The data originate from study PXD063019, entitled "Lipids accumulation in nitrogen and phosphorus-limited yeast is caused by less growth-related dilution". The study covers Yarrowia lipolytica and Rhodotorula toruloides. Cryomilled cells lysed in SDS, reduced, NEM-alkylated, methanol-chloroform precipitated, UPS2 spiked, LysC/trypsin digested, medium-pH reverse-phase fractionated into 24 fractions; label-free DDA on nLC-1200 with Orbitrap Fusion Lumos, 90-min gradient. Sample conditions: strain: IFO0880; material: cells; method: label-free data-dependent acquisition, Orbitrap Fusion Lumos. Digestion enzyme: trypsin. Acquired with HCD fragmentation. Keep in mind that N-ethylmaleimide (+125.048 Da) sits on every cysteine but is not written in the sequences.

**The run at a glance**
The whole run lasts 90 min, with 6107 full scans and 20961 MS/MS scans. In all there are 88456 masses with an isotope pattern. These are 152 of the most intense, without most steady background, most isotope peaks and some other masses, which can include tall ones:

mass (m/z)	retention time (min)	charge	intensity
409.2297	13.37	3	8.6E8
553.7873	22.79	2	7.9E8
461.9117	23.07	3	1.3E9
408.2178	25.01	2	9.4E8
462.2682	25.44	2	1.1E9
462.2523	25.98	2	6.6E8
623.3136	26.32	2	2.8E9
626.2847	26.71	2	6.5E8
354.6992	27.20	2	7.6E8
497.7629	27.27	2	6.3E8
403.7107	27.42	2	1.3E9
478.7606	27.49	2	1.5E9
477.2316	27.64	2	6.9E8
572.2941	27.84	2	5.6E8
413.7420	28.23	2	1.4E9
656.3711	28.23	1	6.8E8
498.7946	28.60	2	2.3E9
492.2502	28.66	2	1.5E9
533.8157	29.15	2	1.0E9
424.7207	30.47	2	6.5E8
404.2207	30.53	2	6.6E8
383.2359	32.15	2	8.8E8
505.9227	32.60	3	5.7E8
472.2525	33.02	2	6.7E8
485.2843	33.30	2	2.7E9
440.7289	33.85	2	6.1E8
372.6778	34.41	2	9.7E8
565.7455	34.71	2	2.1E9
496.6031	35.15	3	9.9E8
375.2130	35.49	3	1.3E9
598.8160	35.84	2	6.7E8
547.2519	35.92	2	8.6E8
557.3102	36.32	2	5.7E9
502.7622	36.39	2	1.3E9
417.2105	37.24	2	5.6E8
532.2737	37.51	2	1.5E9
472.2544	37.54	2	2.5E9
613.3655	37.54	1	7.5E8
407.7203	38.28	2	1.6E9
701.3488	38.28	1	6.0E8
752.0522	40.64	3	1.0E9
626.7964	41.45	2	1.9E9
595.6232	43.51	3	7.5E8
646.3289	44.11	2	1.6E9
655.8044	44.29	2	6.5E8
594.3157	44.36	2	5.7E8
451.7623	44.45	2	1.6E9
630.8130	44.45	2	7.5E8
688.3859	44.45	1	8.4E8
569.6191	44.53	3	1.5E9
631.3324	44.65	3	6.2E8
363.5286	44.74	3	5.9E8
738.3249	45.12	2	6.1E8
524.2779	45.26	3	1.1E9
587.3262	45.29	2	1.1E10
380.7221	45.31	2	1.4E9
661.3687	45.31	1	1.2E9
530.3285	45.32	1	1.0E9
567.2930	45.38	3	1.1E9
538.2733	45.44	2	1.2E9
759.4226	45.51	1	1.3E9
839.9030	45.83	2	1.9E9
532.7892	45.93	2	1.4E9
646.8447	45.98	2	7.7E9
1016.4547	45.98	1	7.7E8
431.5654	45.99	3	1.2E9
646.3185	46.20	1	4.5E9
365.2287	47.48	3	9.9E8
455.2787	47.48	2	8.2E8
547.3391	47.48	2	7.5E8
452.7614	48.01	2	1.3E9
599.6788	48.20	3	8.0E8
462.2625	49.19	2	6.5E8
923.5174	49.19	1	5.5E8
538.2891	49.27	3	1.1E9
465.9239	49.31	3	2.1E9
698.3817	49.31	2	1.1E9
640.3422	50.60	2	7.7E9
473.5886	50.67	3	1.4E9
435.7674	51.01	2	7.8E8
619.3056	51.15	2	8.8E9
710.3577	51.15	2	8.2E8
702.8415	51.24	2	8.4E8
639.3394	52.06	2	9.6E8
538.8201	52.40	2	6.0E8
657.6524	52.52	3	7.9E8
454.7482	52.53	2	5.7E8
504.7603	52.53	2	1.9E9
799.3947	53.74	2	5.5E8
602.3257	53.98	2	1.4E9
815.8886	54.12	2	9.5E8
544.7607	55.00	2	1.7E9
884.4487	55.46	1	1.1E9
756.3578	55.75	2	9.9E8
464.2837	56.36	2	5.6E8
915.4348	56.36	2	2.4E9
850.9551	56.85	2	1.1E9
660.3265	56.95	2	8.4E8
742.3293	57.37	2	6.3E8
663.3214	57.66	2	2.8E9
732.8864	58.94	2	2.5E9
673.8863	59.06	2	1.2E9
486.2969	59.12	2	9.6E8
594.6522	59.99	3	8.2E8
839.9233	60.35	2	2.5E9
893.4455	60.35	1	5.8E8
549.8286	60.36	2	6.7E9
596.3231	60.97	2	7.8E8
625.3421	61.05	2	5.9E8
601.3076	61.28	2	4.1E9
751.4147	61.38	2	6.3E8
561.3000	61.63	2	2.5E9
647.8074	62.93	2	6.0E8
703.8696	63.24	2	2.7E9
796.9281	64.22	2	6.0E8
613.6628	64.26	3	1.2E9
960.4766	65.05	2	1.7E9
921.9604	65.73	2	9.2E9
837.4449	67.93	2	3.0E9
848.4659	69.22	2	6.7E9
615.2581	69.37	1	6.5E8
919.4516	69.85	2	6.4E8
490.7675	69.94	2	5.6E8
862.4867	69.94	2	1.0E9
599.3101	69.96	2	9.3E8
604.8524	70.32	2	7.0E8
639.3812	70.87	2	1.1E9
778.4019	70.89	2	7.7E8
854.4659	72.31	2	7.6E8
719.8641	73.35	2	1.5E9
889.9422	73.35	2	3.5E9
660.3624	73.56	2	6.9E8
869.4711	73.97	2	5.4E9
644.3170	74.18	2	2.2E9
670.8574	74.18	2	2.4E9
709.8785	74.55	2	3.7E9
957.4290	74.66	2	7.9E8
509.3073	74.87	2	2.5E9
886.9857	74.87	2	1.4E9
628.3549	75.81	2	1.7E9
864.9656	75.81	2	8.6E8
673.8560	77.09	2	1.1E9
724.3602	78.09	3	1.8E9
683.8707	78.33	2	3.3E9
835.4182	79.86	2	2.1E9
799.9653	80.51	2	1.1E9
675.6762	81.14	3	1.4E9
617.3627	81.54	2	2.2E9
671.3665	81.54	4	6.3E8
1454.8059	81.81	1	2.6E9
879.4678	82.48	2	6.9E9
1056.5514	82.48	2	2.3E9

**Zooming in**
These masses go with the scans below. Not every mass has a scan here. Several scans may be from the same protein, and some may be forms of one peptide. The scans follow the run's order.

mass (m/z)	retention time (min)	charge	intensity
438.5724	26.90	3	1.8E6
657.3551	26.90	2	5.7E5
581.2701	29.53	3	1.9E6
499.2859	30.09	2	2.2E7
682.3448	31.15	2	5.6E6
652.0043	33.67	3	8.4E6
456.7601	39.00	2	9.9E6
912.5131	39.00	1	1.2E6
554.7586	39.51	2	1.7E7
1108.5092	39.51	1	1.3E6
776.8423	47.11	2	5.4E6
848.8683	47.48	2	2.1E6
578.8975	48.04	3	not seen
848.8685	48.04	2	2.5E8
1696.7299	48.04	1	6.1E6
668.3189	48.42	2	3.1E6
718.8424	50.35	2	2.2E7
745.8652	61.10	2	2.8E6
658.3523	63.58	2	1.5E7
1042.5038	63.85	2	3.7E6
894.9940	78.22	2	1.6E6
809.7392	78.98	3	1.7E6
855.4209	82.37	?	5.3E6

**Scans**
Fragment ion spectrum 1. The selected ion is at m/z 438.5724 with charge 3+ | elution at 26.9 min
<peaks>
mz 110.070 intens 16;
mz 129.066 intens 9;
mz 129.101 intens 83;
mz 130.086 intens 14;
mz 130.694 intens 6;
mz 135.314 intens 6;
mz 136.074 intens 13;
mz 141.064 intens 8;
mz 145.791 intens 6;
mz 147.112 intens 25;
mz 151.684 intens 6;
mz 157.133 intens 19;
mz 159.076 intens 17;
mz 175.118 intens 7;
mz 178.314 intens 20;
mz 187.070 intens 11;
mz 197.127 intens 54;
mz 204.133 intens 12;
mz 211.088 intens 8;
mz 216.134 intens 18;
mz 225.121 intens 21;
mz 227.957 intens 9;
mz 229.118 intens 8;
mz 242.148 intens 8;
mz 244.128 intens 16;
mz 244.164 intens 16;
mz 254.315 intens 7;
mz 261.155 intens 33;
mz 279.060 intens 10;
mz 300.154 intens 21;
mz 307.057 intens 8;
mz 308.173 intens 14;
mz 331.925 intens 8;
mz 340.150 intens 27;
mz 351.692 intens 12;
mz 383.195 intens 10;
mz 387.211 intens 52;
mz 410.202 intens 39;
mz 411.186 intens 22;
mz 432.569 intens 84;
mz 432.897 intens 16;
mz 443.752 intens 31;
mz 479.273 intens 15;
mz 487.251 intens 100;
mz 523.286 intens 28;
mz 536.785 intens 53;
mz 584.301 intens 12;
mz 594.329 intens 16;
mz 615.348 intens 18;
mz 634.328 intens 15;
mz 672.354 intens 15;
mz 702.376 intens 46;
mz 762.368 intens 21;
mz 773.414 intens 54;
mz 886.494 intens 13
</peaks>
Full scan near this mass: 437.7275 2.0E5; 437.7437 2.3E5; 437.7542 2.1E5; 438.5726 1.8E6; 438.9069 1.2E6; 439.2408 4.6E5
Ranking:
  QLDALASKPENK, probability 0.99
Labelled peaks: 487.251 -> y4, 432.569 -> p-18(3+), 129.101 -> y1-18, 773.414 -> y7, 536.785 -> y10(2+), 387.211 -> y7(2+), 702.376 -> y6, 410.202 -> b4-18, 261.155 -> y2, 443.752 -> y8(2+), 523.286 -> b5-18, 340.150 -> b3-17, 147.112 -> y1, 411.186 -> b4-17, 300.154 -> int. LDA, 225.121 -> b2-17, 615.348 -> y5, 216.134 -> int. SK, 159.076 -> int. AS, 244.128 -> y4(2+), 432.897 -> p-17(3+), 594.329 -> b6-18, 479.273 -> y9(2+), 308.173 -> y5(2+), 130.086 -> y1-17, 886.494 -> y8, 584.301 -> b11(2+), 351.692 -> y6(2+), 187.070 -> int. DA, 229.118 -> int. LD, 141.064 -> int. AS-18, 242.148 -> b2

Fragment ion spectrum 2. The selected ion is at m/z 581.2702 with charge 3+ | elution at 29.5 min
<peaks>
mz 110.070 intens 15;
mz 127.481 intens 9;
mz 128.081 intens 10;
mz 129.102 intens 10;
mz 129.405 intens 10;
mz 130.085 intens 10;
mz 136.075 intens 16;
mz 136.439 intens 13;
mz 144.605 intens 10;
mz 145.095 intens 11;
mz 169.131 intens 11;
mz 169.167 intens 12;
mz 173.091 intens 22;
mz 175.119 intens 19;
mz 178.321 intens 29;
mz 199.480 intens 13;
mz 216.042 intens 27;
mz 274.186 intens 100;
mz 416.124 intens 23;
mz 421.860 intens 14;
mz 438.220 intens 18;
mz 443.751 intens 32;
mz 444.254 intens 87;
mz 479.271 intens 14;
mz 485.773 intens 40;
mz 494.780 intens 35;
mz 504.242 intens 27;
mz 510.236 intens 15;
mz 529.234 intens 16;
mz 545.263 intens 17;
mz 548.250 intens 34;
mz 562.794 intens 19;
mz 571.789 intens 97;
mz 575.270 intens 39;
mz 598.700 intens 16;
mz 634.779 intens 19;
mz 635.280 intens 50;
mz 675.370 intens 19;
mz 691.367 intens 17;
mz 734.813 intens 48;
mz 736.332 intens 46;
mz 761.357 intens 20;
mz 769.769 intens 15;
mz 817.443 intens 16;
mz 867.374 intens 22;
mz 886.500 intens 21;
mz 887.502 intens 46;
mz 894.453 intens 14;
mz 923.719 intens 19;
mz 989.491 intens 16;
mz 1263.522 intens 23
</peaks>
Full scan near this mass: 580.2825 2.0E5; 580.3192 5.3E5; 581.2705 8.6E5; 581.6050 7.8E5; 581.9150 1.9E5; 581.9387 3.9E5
Ranking:
  VGGHKPPSDMTMDDVR, probability 0.90
Labelled peaks: 274.186 -> y2, 635.280 -> y5, 734.813 -> b14(2+), 736.332 -> y6, 575.270 -> p-18(3+), 548.250 -> y15(3+), 504.242 -> y4, 1263.522 -> y11, 867.374 -> y7, 175.119 -> y1, 438.220 -> b9(2+), 545.263 -> b11-18(2+), 510.236 -> y13(3+), 110.070 -> immonium H, 479.271 -> b5, 129.102 -> a2

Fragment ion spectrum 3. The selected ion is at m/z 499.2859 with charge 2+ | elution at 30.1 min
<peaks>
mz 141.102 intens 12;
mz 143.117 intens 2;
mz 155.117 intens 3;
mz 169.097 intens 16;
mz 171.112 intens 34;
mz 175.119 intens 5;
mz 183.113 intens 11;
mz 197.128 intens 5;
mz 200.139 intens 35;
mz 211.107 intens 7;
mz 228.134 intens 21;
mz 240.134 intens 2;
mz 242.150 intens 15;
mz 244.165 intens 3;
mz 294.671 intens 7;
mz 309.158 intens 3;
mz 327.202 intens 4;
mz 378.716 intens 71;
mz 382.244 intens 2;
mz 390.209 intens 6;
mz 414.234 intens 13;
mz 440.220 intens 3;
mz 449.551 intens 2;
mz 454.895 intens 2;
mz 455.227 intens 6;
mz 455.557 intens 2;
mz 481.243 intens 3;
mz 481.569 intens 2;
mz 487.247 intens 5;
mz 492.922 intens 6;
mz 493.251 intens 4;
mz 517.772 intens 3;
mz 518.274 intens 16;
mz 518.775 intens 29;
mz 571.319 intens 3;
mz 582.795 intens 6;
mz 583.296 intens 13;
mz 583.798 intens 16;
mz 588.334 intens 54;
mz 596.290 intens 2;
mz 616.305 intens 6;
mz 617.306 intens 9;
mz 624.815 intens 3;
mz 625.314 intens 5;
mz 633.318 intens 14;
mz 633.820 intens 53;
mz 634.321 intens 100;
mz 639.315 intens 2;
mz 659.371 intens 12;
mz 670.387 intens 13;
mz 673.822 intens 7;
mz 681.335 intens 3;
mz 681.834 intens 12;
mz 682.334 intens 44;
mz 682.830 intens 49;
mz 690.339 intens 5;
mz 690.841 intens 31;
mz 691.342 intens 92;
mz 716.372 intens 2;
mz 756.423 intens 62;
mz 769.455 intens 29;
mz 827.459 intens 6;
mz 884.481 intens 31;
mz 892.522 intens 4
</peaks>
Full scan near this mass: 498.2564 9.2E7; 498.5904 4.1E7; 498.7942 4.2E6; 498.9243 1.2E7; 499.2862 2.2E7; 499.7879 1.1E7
Ranking:
  IGAPAPGSVTK, probability 0.99
Labelled peaks: 378.716 -> y8(2+), 756.423 -> y8, 588.334 -> y6, 171.112 -> b2, 884.481 -> y10, 242.150 -> b3, 414.234 -> y9(2+), 659.371 -> y7, 294.671 -> y6(2+), 827.459 -> y9, 143.117 -> a2, 240.134 -> int. APA
Probably mixed in: NIVVQQAPK (2+, m/z 498.79): 228.134 -> b2, 244.165 -> y2, 327.202 -> b3, 571.319 -> y5, 670.387 -> y6, 769.455 -> y7

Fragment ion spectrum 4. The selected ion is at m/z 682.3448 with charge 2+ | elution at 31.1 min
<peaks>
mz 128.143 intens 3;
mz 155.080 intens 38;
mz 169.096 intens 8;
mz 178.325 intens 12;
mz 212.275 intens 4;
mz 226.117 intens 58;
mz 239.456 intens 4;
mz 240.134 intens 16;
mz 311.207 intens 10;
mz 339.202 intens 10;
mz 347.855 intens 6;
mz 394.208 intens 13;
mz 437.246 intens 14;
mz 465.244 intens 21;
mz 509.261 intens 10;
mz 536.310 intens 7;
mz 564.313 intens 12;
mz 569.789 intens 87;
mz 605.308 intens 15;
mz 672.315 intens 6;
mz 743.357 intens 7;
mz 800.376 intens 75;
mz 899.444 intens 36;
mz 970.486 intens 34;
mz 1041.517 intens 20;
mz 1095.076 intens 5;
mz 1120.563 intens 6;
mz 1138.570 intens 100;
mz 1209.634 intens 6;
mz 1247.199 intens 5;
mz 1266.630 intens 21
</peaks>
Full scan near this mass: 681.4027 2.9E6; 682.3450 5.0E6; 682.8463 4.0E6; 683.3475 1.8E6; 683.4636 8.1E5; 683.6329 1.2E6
Ranking:
  PGAPAAVGAYSSSTK, probability 0.99
Labelled peaks: 1138.570 -> y12, 569.789 -> y12(2+), 800.376 -> y8, 226.117 -> b3, 155.080 -> b2, 899.444 -> y9, 970.486 -> y10, 1266.630 -> y14, 465.244 -> b6, 1041.517 -> y11, 240.134 -> int. APA, 605.308 -> y13(2+), 437.246 -> a6, 394.208 -> b5, 564.313 -> b7, 339.202 -> int. PAAV, 169.096 -> int. AP, 743.357 -> y7, 672.315 -> y6, 1120.563 -> y12-18

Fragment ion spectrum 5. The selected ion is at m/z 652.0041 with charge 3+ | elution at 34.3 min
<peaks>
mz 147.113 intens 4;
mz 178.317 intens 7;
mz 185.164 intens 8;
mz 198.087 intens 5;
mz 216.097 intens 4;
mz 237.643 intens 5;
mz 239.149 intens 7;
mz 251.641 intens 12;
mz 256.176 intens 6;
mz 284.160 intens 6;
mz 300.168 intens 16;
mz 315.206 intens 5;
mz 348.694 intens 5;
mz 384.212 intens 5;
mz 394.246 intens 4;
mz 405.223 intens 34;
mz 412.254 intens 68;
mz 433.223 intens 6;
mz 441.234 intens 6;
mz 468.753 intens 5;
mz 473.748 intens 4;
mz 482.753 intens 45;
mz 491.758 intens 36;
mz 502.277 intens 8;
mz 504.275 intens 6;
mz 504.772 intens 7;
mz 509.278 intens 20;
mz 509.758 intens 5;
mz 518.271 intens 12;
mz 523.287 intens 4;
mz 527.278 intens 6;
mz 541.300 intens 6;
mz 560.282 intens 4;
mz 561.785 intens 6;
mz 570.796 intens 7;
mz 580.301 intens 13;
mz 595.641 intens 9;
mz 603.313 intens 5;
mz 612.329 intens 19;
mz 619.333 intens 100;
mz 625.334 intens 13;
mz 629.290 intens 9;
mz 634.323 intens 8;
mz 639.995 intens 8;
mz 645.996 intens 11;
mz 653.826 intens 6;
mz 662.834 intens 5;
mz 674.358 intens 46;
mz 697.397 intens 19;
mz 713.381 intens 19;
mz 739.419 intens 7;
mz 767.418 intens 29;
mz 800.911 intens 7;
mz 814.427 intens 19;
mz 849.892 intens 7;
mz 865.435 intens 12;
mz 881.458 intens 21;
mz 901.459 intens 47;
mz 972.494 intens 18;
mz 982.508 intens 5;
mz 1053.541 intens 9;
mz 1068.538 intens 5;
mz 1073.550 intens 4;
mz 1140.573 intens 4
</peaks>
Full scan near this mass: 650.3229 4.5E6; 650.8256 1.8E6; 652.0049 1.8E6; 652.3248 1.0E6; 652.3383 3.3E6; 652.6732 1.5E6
Ranking:
  RTFPPPANTASTTAEPPAK, probability 0.99
Labelled peaks: 412.254 -> y4, 901.459 -> y9, 482.753 -> b9-18(2+), 491.758 -> b9(2+), 405.223 -> b3, 767.418 -> b7, 881.458 -> b8, 612.329 -> y6, 814.427 -> y8, 713.381 -> y7, 972.494 -> y10, 300.168 -> b5(2+), 251.641 -> b4(2+), 518.271 -> b10-18(2+), 645.996 -> p-18(3+), 1053.541 -> b10, 502.277 -> b4, 739.419 -> a7, 570.796 -> b11(2+), 541.300 -> y5, 527.278 -> b10(2+), 561.785 -> b11-18(2+), 441.234 -> b8(2+), 982.508 -> b9, 315.206 -> y3, 348.694 -> b6(2+), 662.834 -> b13-18(2+), 384.212 -> b7(2+), 198.087 -> int. NT-18, 394.246 -> y4-18, 523.287 -> y5-18, 147.113 -> y1, 1073.550 -> y11, 216.097 -> int. NT, 1140.573 -> b11

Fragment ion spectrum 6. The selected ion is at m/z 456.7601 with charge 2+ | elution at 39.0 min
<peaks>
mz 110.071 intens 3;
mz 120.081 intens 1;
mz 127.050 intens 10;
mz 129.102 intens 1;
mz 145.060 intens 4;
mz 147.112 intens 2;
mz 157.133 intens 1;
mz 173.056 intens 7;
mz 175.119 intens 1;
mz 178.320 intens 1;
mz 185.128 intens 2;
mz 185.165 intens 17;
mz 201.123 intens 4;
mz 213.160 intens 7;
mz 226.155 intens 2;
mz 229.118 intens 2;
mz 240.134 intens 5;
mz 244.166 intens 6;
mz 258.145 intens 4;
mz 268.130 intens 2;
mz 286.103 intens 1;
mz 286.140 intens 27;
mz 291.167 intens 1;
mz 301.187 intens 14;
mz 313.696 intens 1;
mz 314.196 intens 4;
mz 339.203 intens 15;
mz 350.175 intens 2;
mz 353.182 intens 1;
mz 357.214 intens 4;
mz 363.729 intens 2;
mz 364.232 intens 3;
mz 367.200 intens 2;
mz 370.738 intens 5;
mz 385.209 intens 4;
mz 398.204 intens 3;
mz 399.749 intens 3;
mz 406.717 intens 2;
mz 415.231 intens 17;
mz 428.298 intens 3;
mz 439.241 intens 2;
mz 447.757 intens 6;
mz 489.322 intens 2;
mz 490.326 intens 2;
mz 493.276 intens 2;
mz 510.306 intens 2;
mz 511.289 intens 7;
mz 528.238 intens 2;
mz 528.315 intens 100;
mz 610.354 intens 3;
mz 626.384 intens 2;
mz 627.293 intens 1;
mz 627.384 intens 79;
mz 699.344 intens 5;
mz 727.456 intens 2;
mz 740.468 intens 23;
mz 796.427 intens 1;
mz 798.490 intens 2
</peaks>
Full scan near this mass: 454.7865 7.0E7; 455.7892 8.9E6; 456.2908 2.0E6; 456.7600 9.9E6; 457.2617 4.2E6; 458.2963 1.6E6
Ranking:
  GDLVLNGPK, probability 0.99
Labelled peaks: 528.315 -> y5, 627.384 -> y6, 286.140 -> b3, 740.468 -> y7, 185.165 -> int. LV-28, 415.231 -> y4, 301.187 -> y3, 213.160 -> int. LV, 173.056 -> b2, 511.289 -> y5-17, 447.757 -> p-18(2+), 244.166 -> y2, 370.738 -> y7(2+), 385.209 -> b4, 314.196 -> y6(2+), 357.214 -> a4, 201.123 -> int. DL-28, 145.060 -> a2, 258.145 -> a3, 398.204 -> y4-17, 610.354 -> y6-17, 229.118 -> int. DL, 268.130 -> b3-18, 367.200 -> b4-18, 226.155 -> y2-18, 147.112 -> y1, 129.102 -> y1-18

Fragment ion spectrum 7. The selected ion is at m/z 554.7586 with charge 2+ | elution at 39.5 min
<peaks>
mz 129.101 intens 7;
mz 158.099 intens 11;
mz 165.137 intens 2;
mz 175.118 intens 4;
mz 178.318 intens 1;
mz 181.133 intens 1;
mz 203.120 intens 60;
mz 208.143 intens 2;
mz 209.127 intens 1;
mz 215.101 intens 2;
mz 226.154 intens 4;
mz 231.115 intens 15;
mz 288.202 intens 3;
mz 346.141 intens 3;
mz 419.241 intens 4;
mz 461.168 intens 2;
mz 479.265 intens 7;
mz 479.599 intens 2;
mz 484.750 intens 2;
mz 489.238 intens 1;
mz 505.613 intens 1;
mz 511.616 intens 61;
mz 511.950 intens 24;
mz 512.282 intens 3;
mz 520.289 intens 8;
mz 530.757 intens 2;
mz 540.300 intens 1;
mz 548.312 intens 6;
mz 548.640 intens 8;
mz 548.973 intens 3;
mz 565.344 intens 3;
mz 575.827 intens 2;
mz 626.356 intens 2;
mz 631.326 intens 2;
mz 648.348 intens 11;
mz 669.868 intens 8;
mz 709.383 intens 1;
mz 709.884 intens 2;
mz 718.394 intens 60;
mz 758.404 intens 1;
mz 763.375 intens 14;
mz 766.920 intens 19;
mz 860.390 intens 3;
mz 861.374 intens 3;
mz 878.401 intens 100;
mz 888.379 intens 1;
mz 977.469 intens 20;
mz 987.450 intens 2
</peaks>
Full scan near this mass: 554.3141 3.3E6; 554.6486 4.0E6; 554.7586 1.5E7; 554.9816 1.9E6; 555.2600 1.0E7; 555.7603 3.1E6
Ranking:
  MVDDQTMLR, probability 0.99
Labelled peaks: 878.401 -> y7, 203.120 -> a2, 977.469 -> y8, 231.115 -> b2, 763.375 -> y6, 648.348 -> y5, 520.289 -> y4, 175.118 -> y1, 419.241 -> y3, 861.374 -> y7-17, 860.390 -> y7-18, 346.141 -> b3, 288.202 -> y2, 461.168 -> b4, 631.326 -> y5-17, 215.101 -> int. VD, 489.238 -> y8(2+)

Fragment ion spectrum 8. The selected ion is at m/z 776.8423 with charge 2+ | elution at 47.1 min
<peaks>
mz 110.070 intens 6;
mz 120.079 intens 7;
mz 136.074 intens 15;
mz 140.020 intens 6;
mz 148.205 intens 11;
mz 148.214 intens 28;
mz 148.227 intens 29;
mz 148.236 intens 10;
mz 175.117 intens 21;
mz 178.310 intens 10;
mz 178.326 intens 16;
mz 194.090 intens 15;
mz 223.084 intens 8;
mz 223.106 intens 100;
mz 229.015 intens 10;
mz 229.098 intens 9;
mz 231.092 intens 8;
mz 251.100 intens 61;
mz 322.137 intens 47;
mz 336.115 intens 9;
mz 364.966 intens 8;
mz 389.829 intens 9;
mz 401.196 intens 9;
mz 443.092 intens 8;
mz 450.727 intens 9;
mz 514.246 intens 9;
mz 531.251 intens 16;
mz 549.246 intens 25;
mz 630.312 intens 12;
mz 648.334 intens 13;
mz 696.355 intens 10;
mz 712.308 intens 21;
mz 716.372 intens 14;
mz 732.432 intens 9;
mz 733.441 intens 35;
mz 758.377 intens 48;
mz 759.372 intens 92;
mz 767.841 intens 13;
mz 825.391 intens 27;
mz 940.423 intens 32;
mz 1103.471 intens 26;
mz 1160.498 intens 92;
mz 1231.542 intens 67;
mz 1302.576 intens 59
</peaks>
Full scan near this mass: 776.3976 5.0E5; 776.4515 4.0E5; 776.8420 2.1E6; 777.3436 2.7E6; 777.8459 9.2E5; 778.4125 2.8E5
Ranking:
  SYAAGYDLYSAEDK, probability 0.99
Labelled peaks: 223.106 -> a2, 1160.498 -> y10, 1231.542 -> y11, 251.100 -> b2, 1302.576 -> y12, 322.137 -> b3, 940.423 -> y8, 825.391 -> y7, 1103.471 -> y9, 549.246 -> y5, 712.308 -> y6, 136.074 -> immonium Y, 336.115 -> int. GYD

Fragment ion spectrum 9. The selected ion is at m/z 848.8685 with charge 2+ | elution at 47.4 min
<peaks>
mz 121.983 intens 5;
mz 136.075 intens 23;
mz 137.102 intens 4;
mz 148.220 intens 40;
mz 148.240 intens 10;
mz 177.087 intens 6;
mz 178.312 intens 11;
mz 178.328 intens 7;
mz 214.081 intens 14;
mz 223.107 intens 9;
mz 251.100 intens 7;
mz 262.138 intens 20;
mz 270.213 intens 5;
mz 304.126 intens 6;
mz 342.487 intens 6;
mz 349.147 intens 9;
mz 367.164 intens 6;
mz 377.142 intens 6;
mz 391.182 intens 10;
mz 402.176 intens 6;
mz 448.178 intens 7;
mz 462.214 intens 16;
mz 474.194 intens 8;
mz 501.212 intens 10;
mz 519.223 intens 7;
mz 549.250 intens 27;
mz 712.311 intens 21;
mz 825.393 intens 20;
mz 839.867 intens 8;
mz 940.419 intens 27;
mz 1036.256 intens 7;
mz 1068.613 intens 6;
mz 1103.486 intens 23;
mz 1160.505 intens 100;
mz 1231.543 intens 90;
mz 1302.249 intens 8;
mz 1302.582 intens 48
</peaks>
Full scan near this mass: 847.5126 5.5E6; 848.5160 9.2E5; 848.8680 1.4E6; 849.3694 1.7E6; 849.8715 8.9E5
Relative to scan 8, the neutral mass is about 144.05 Da heavier. The peaks in common include that scan's y5, y6, y7, y8, y9, y10, y11 and y12.
Ranking:
  GSSYAAGYDLYSAEDK, probability 0.99
Labelled peaks: 1160.505 -> y10, 1231.543 -> y11, 1302.582 -> y12, 940.419 -> y8, 549.250 -> y5, 136.075 -> immonium Y, 1103.486 -> y9, 712.311 -> y6, 825.393 -> y7, 262.138 -> y2, 462.214 -> y4, 214.081 -> b3-18, 391.182 -> y3, 223.107 -> int. SY-28, 839.867 -> p-18(2+), 448.178 -> b5-18, 251.100 -> int. SY, 519.223 -> b6-18, 377.142 -> b4-18

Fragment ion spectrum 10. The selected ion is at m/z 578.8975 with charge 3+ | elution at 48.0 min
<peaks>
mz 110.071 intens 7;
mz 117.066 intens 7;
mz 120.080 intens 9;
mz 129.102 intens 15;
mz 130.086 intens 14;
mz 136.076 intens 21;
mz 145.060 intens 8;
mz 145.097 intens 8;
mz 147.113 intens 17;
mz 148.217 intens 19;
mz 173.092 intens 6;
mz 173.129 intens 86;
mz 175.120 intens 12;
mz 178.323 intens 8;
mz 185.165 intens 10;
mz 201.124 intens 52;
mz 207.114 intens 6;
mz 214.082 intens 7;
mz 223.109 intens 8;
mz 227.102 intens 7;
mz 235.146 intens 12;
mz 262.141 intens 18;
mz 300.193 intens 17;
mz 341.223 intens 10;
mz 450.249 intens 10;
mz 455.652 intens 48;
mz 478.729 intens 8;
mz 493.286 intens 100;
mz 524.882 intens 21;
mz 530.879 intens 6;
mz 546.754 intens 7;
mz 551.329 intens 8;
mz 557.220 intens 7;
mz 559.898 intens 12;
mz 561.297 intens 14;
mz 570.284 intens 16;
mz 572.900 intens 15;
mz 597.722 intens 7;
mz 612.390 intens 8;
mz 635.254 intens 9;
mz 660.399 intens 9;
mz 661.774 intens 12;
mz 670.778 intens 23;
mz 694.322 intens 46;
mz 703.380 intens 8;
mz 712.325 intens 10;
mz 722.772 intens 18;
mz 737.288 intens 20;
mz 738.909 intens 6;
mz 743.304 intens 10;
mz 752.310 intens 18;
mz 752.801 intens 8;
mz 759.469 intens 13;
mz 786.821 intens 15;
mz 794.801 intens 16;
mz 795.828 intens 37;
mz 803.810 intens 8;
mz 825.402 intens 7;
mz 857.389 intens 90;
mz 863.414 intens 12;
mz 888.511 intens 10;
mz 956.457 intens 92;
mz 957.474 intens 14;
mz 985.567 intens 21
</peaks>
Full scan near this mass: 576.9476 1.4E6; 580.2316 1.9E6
Compared with scan 9, this peptide measures about 37.95 Da heavier. The peaks in common include scan 9's y2, y6 and y7.
Ranking:
  GSSYAAGYDLYSAEDK plus a calcium ion in place of two protons (+37.947 Da), site not determined, probability 0.90
Labelled peaks: 795.828 -> y14(2+), 670.778 -> y12(2+), 136.076 -> immonium Y, 262.141 -> y2, 752.310 -> y13(2+), 147.113 -> y1, 786.821 -> y14-18(2+), 572.900 -> p-18(3+), 129.102 -> y1-18, 130.086 -> y1-17, 559.898 -> y15(3+), 661.774 -> y12-18(2+), 743.304 -> y13-18(2+), 712.325 -> y6, 635.254 -> y11(2+), 145.060 -> b2, 214.082 -> b3-18, 825.402 -> y7, 117.066 -> a2

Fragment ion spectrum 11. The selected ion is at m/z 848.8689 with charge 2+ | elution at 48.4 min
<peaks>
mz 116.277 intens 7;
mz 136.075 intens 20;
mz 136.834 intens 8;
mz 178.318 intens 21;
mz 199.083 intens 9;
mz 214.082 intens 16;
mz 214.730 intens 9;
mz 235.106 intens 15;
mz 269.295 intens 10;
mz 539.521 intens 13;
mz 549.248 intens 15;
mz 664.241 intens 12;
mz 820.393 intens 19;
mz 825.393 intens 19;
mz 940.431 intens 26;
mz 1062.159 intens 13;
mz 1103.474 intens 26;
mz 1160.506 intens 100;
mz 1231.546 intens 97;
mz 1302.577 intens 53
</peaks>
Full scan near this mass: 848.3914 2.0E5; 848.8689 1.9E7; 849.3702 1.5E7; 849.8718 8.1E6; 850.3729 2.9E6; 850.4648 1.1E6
Same precursor as scan 9. Shared peaks include scan 9's y5, y7, y8, y9, y10, y11 and y12.
Ranking:
  GSSYAAGYDLYSAEDK, probability 0.90
Labelled peaks: 1160.506 -> y10, 1231.546 -> y11, 1302.577 -> y12, 940.431 -> y8, 1103.474 -> y9, 136.075 -> immonium Y, 825.393 -> y7, 214.082 -> b3-18, 549.248 -> y5, 235.106 -> int. YA

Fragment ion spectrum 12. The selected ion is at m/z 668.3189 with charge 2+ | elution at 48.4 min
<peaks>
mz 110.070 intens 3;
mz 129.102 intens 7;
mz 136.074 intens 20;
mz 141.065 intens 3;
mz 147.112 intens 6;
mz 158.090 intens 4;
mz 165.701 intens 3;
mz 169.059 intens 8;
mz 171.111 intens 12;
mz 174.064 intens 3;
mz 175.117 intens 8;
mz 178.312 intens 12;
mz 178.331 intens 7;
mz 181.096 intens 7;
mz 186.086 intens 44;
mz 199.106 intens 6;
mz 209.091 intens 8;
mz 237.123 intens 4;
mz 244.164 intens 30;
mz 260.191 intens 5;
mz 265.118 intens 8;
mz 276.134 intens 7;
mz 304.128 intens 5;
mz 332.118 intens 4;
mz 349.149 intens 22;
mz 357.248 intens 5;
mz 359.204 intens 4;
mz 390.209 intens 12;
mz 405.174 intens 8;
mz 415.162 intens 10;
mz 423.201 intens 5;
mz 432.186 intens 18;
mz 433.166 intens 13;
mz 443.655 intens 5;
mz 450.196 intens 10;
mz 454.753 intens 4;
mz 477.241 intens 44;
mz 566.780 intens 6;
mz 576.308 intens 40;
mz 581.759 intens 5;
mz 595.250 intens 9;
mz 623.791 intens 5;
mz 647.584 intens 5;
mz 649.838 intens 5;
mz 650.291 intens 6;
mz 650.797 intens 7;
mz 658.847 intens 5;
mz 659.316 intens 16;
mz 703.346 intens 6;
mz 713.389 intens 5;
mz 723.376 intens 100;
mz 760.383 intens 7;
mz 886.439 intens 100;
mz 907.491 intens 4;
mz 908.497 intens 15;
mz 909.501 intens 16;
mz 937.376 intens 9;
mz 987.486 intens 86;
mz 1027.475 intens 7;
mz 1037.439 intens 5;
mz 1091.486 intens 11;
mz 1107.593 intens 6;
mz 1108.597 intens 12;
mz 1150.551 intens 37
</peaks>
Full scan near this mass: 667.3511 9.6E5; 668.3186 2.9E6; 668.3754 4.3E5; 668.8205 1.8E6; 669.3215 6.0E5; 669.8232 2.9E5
Ranking:
  ANYTYFVSGASR, probability 0.99
Labelled peaks: 886.439 -> y8, 723.376 -> y7, 987.486 -> y9, 186.086 -> b2, 477.241 -> y5, 576.308 -> y6, 1150.551 -> y10, 349.149 -> b3, 136.074 -> immonium Y, 432.186 -> b4-18, 659.316 -> p-18(2+), 433.166 -> b4-17, 390.209 -> y4, 450.196 -> b4, 595.250 -> b5-18, 175.117 -> y1, 169.059 -> b2-17, 265.118 -> int. YT, 566.780 -> y10-18(2+), 623.791 -> y11-18(2+), 158.090 -> a2, 332.118 -> b3-17, 237.123 -> int. YT-28

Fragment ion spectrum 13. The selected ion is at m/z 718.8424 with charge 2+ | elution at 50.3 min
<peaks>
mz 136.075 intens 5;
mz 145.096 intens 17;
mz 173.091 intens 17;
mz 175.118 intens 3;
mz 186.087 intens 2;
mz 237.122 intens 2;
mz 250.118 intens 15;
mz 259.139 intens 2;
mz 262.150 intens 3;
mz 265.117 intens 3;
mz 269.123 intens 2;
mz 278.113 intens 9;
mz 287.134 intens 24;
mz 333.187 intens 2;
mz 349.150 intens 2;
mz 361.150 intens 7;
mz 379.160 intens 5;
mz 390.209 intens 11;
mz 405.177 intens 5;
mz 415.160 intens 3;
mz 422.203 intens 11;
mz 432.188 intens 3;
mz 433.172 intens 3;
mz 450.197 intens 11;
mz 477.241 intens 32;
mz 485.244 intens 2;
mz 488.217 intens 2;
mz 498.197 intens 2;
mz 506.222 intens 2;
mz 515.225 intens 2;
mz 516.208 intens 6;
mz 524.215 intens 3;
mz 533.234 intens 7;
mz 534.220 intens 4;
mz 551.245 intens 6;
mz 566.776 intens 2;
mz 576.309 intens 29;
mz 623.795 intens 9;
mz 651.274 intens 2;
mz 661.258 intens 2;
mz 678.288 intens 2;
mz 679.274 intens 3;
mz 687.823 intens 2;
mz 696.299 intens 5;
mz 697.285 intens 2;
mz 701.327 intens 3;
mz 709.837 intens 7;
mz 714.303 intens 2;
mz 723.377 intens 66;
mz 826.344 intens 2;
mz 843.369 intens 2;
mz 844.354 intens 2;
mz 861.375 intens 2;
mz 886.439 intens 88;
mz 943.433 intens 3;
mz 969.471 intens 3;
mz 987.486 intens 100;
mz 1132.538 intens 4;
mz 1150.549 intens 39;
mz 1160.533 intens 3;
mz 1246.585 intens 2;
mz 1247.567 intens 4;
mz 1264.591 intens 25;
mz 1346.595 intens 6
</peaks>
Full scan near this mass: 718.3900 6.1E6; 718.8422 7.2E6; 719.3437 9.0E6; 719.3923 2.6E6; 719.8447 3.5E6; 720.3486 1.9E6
Relative to scan 12, the neutral mass is about 101.05 Da heavier. Recurring here: that scan's y1, y4, y5, y6, y7, y8, y9 and y10. Shifted by that mass: that scan's b2 to 287.134 (b3 here), b3 to 450.197 (b4 here), b4 to 551.245 (b5 here).
Ranking:
  TANYTYFVSGASR, probability 0.99
Labelled peaks: 987.486 -> y9, 886.439 -> y8, 723.377 -> y7, 1150.549 -> y10, 477.241 -> y5, 576.309 -> y6, 1264.591 -> y11, 287.134 -> b3, 145.096 -> a2, 173.091 -> b2, 250.118 -> int. NY-28, 422.203 -> a4, 450.197 -> b4, 390.209 -> y4, 278.113 -> int. NY, 623.795 -> y11-18(2+), 533.234 -> b5-18, 361.150 -> int. NYT-18, 709.837 -> p-18(2+), 551.245 -> b5, 696.299 -> b6-18, 136.075 -> immonium Y, 379.160 -> int. NYT, 534.220 -> b5-17, 1247.567 -> y11-17, 1132.538 -> y10-18, 432.188 -> b4-18, 175.118 -> y1, 262.150 -> y2, 433.172 -> b4-17, 969.471 -> y9-18, 265.117 -> int. YT, 1246.585 -> y11-18, 697.285 -> b6-17, 714.303 -> b6, 861.375 -> b7, 269.123 -> b3-18, 843.369 -> b7-18, 485.244 -> y9-18(2+), 186.087 -> int. AN, 259.139 -> a3, 333.187 -> y3, 844.354 -> b7-17, 349.150 -> int. ANY, 237.122 -> int. YT-28, 566.776 -> y10-18(2+)

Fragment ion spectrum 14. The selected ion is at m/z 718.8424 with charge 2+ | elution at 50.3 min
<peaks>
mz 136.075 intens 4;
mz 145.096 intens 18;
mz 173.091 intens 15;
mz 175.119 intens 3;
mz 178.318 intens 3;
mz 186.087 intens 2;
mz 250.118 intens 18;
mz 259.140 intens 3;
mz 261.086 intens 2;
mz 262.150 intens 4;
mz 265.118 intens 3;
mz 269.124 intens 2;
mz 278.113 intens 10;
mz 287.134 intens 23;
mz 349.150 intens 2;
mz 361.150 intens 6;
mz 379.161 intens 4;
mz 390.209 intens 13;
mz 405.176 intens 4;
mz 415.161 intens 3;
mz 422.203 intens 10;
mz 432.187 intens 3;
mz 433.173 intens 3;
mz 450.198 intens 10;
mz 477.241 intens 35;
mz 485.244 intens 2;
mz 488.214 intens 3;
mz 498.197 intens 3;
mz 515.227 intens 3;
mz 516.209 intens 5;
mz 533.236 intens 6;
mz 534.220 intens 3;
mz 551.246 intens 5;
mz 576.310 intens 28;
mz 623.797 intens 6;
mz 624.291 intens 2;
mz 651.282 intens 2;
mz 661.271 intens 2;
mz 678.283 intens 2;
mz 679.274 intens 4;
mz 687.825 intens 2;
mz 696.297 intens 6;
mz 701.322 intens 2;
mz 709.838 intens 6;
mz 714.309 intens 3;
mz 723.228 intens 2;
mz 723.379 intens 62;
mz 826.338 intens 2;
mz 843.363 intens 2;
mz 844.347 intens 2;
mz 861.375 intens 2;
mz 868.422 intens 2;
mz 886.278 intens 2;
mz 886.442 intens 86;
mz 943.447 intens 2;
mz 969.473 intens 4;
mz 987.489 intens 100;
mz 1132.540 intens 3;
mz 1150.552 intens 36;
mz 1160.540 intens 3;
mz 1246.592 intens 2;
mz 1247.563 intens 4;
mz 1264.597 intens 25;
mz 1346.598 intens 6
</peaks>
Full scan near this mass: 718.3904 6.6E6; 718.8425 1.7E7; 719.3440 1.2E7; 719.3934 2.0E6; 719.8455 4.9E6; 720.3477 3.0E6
The same precursor as scan 13 and at about the same time. Shared peaks include that scan's y4, y5, y6, y7, y8, y9, y10 and y11.
Ranking:
  TANYTYFVSGASR, probability 0.99
Labelled peaks: 987.489 -> y9, 886.442 -> y8, 723.379 -> y7, 1150.552 -> y10, 477.241 -> y5, 576.310 -> y6, 1264.597 -> y11, 287.134 -> b3, 145.096 -> a2, 250.118 -> int. NY-28, 173.091 -> b2, 390.209 -> y4, 450.198 -> b4, 422.203 -> a4, 278.113 -> int. NY, 533.236 -> b5-18, 623.797 -> y11-18(2+), 361.150 -> int. NYT-18, 709.838 -> p-18(2+), 696.297 -> b6-18, 551.246 -> b5, 379.161 -> int. NYT, 136.075 -> immonium Y, 262.150 -> y2, 969.473 -> y9-18, 1247.563 -> y11-17, 534.220 -> b5-17, 432.187 -> b4-18, 265.118 -> int. YT, 259.140 -> a3, 1132.540 -> y10-18, 714.309 -> b6, 175.119 -> y1, 433.173 -> b4-17, 269.124 -> b3-18, 861.375 -> b7, 844.347 -> b7-17, 624.291 -> y11-17(2+), 349.150 -> int. ANY, 186.087 -> int. AN, 868.422 -> y8-18, 1246.592 -> y11-18, 843.363 -> b7-18, 485.244 -> y9-18(2+)

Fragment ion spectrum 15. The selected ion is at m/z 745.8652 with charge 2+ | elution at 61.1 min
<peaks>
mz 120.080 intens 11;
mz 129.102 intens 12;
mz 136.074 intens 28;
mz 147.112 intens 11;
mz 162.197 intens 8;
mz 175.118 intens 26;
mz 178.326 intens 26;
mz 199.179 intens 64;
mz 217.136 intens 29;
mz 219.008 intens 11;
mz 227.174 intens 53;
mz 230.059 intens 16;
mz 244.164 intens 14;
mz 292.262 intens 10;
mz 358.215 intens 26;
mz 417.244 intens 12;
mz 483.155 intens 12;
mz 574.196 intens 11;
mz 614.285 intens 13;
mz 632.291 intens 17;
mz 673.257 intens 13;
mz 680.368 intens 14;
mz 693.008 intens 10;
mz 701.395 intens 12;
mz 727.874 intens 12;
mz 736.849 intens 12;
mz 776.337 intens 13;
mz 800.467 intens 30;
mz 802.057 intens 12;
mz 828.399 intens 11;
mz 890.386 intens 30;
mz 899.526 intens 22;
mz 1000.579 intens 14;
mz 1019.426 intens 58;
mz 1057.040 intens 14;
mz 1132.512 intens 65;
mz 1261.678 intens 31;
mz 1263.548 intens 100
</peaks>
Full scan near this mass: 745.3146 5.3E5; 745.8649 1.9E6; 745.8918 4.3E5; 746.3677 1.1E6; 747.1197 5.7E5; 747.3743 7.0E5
Ranking:
  LIMLENDEDLER with an M+1 precursor, probability 0.99
Labelled peaks: 1263.548 -> y10, 1132.512 -> y9, 199.179 -> a2, 1019.426 -> y8, 227.174 -> b2, 890.386 -> y7, 358.215 -> b3, 175.118 -> y1, 776.337 -> y6, 736.849 -> p-17(2+), 417.244 -> y3

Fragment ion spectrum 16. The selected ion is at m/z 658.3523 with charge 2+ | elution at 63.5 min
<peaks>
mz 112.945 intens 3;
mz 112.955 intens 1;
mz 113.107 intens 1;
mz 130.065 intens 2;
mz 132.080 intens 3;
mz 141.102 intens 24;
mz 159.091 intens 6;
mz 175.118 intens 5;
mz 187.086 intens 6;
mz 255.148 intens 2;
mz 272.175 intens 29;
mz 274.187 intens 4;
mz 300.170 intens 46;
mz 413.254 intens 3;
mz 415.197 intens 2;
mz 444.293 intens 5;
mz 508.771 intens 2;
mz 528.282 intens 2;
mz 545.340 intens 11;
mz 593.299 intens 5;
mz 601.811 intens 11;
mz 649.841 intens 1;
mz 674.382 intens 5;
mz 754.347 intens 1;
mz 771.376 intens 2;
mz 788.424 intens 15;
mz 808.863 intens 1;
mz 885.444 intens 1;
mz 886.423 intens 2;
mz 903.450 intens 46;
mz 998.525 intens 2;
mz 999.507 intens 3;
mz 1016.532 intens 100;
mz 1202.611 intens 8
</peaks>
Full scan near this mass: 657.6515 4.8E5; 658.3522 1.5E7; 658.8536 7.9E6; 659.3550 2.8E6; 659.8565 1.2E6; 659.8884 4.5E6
Ranking:
  IWLDNETGIVR, probability 0.99
Labelled peaks: 1016.532 -> y9, 300.170 -> b2, 903.450 -> y8, 272.175 -> a2, 788.424 -> y7, 601.811 -> y10(2+), 545.340 -> y5, 1202.611 -> y10, 159.091 -> immonium W, 444.293 -> y4, 175.118 -> y1, 593.299 -> y10-17(2+), 674.382 -> y6, 274.187 -> y2, 413.254 -> b3, 999.507 -> y9-17, 998.525 -> y9-18, 508.771 -> y9(2+), 528.282 -> b4, 415.197 -> int. WLD, 886.423 -> y8-17, 885.444 -> y8-18, 649.841 -> p-17(2+)

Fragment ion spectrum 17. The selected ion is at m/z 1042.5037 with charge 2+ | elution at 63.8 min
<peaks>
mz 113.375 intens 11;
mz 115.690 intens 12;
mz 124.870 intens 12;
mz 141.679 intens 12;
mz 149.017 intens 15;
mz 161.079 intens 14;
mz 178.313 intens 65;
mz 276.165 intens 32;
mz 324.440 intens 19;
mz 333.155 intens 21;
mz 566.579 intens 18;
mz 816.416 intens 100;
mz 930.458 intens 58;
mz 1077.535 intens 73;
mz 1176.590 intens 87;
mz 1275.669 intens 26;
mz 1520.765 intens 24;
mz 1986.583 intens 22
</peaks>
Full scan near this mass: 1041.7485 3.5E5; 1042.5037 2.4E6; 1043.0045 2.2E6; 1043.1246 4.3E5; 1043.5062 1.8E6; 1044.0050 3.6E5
Ranking:
  NAFGSSGSTVVFNPGTAVDTR, probability 0.90
Labelled peaks: 816.416 -> y8, 1176.590 -> y11, 1077.535 -> y10, 930.458 -> y9, 276.165 -> y2, 1275.669 -> y12, 1520.765 -> y15, 333.155 -> b3

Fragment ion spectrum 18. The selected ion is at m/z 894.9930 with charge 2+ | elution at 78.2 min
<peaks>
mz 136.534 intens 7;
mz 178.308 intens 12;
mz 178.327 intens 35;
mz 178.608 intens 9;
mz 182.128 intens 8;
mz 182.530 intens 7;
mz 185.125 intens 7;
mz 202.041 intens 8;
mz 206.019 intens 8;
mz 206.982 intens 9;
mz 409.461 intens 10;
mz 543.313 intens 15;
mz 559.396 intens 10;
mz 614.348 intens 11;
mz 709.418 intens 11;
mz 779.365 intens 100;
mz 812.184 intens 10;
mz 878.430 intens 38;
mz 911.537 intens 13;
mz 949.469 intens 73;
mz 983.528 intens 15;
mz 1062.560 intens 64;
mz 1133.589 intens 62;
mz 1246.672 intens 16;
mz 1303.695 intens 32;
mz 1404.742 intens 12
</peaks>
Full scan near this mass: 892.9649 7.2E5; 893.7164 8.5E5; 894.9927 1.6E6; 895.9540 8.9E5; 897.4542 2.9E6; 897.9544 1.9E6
Ranking:
  ALISTGLAIAVPEGTYGR, probability 0.95
Labelled peaks: 779.365 -> y7, 949.469 -> y9, 1062.560 -> y10, 1133.589 -> y11, 878.430 -> y8, 1303.695 -> y13, 1246.672 -> y12, 543.313 -> b6, 1404.742 -> y14, 709.418 -> b8-18, 185.125 -> b2

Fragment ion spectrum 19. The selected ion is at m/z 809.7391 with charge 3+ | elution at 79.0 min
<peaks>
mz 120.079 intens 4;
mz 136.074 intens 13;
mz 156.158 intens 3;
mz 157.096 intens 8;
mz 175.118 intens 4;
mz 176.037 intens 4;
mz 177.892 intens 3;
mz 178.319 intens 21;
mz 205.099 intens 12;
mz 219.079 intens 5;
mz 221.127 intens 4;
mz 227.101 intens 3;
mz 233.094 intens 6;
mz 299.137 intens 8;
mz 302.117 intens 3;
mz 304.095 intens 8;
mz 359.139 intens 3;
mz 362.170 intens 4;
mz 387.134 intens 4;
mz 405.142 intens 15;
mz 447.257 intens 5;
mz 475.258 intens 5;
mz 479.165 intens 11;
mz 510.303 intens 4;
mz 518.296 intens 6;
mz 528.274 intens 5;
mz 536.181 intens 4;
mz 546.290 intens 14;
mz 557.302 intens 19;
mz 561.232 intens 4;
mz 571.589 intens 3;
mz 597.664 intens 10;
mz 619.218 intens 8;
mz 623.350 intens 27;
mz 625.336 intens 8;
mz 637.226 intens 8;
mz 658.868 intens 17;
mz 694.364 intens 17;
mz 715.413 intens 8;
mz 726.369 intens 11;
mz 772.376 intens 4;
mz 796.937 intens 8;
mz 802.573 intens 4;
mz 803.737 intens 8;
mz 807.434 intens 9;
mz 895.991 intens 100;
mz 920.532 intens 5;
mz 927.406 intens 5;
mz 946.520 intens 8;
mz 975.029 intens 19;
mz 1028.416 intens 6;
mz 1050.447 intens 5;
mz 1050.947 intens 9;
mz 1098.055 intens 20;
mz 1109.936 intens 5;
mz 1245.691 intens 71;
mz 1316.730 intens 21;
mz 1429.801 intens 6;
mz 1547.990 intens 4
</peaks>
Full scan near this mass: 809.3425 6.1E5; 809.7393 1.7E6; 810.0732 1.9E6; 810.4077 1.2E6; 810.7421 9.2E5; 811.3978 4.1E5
Ranking:
  TM(ox)CGTPTYLAPEVILHPDAVR with an M+2 precursor, probability 0.90
Labelled peaks: 895.991 -> y16(2+), 1245.691 -> y11, 623.350 -> y11(2+), 1316.730 -> y12, 975.029 -> y18(2+), 557.302 -> y5, 694.364 -> y6, 658.868 -> y12(2+), 546.290 -> int. PTYLA, 136.074 -> immonium Y, 726.369 -> y19(3+), 807.434 -> y7, 946.520 -> y17(2+), 715.413 -> y13(2+), 796.937 -> y14(2+), 1429.801 -> y13, 920.532 -> y8, 387.134 -> int. CGT, 362.170 -> int. PTY, 510.303 -> y9(2+), 175.118 -> y1, 227.101 -> int. PE

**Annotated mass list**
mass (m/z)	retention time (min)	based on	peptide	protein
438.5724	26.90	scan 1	QLDALASKPENK	Short-chain dehydrogenase/reductase SDR family protein (A0A0K3C7Y8)
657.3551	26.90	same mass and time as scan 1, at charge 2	QLDALASKPENK	Short-chain dehydrogenase/reductase SDR family protein (A0A0K3C7Y8)
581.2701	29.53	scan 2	VGGHKPPSDMTMDDVR	Short-chain dehydrogenase/reductase SDR family protein (A0A0K3C7Y8)
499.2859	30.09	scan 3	IGAPAPGSVTK	BY PROTMAP: gi|472586391|gb|EMS23919.1| bud emergence protein 1 [Rhodosporidium toruloides NP11] gi|647397521|emb|CDR40593.1| RHTO0S05e05248g1_1 [Rhodosporidium toruloides] (A0A0K3CCR1)
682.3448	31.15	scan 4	PGAPAAVGAYSSSTK	BY PROTMAP: gi|472586391|gb|EMS23919.1| bud emergence protein 1 [Rhodosporidium toruloides NP11] gi|647397521|emb|CDR40593.1| RHTO0S05e05248g1_1 [Rhodosporidium toruloides] (A0A0K3CCR1)
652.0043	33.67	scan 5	RTFPPPANTASTTAEPPAK	Deoxyuridine 5'-triphosphate nucleotidohydrolase (A0A0K3C3K0)
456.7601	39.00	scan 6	GDLVLNGPK	Protein kinase-like domain-containing protein (A0A2T0AAX0)
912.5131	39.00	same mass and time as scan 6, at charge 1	GDLVLNGPK	Protein kinase-like domain-containing protein (A0A2T0AAX0)
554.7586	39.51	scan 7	MVDDQTMLR	Protein kinase-like domain-containing protein (A0A2T0AAX0)
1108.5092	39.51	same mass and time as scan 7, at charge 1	MVDDQTMLR	Protein kinase-like domain-containing protein (A0A2T0AAX0)
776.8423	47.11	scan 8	SYAAGYDLYSAEDK	Deoxyuridine 5'-triphosphate nucleotidohydrolase (A0A0K3C3K0)
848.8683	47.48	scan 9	GSSYAAGYDLYSAEDK	Deoxyuridine 5'-triphosphate nucleotidohydrolase (A0A0K3C3K0)
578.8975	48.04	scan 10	GSSYAAGYDLYSAEDK, carrying a calcium ion in place of two protons (+37.947 Da) at an undetermined site	Deoxyuridine 5'-triphosphate nucleotidohydrolase (A0A0K3C3K0)
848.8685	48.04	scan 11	GSSYAAGYDLYSAEDK	Deoxyuridine 5'-triphosphate nucleotidohydrolase (A0A0K3C3K0)
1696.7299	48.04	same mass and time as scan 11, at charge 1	GSSYAAGYDLYSAEDK	Deoxyuridine 5'-triphosphate nucleotidohydrolase (A0A0K3C3K0)
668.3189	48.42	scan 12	ANYTYFVSGASR	Short-chain dehydrogenase/reductase SDR family protein (A0A0K3C7Y8)
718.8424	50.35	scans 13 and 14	TANYTYFVSGASR	Short-chain dehydrogenase/reductase SDR family protein (A0A0K3C7Y8)
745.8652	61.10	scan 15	LIMLENDEDLER with an M+1 precursor	BY PROTMAP: gi|472586391|gb|EMS23919.1| bud emergence protein 1 [Rhodosporidium toruloides NP11] gi|647397521|emb|CDR40593.1| RHTO0S05e05248g1_1 [Rhodosporidium toruloides] (A0A0K3CCR1)
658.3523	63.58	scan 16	IWLDNETGIVR	Protein kinase-like domain-containing protein (A0A2T0AAX0)
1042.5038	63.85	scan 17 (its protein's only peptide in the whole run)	NAFGSSGSTVVFNPGTAVDTR	FGENESH: predicted gene_12.300 protein (A0A0K3CKW6) (rests on one peptide)
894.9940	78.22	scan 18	ALISTGLAIAVPEGTYGR	Deoxyuridine 5'-triphosphate nucleotidohydrolase (A0A0K3C3K0)
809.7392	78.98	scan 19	TM(ox)CGTPTYLAPEVILHPDAVR with an M+2 precursor	Protein kinase-like domain-containing protein (A0A2T0AAX0)
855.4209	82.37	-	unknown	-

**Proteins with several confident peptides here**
- Scans 1, 2, 12, 13 and 14: 4 peptides of Short-chain dehydrogenase/reductase SDR family protein (FGENESH: predicted gene_1.829, A0A0K3C7Y8). These scans cover residues 2-14, 45-56 and 101-116 of its 249 residues.
- Scans 3, 4 and 15: 3 peptides of BY PROTMAP: gi|472586391|gb|EMS23919.1| bud emergence protein 1 [Rhodosporidium toruloides NP11] gi|647397521|emb|CDR40593.1| RHTO0S05e05248g1_1 [Rhodosporidium toruloides] (FGENESH: predicted gene_6.327, A0A0K3CCR1). These scans cover residues 13-23, 143-157 and 679-690 of its 703 residues.
- Scans 5, 8, 9, 10, 11 and 18: 4 peptides of Deoxyuridine 5'-triphosphate nucleotidohydrolase (FGENESH: predicted gene_1.30, A0A0K3C3K0). These scans cover residues 61-79, 109-124 and 132-149 of its 259 residues.
- Scans 6, 7, 16 and 19: 4 peptides of Protein kinase-like domain-containing protein (AAT19DRAFT_14180, A0A2T0AAX0). These scans cover residues 109-117, 125-135 and 369-398 of its 798 residues.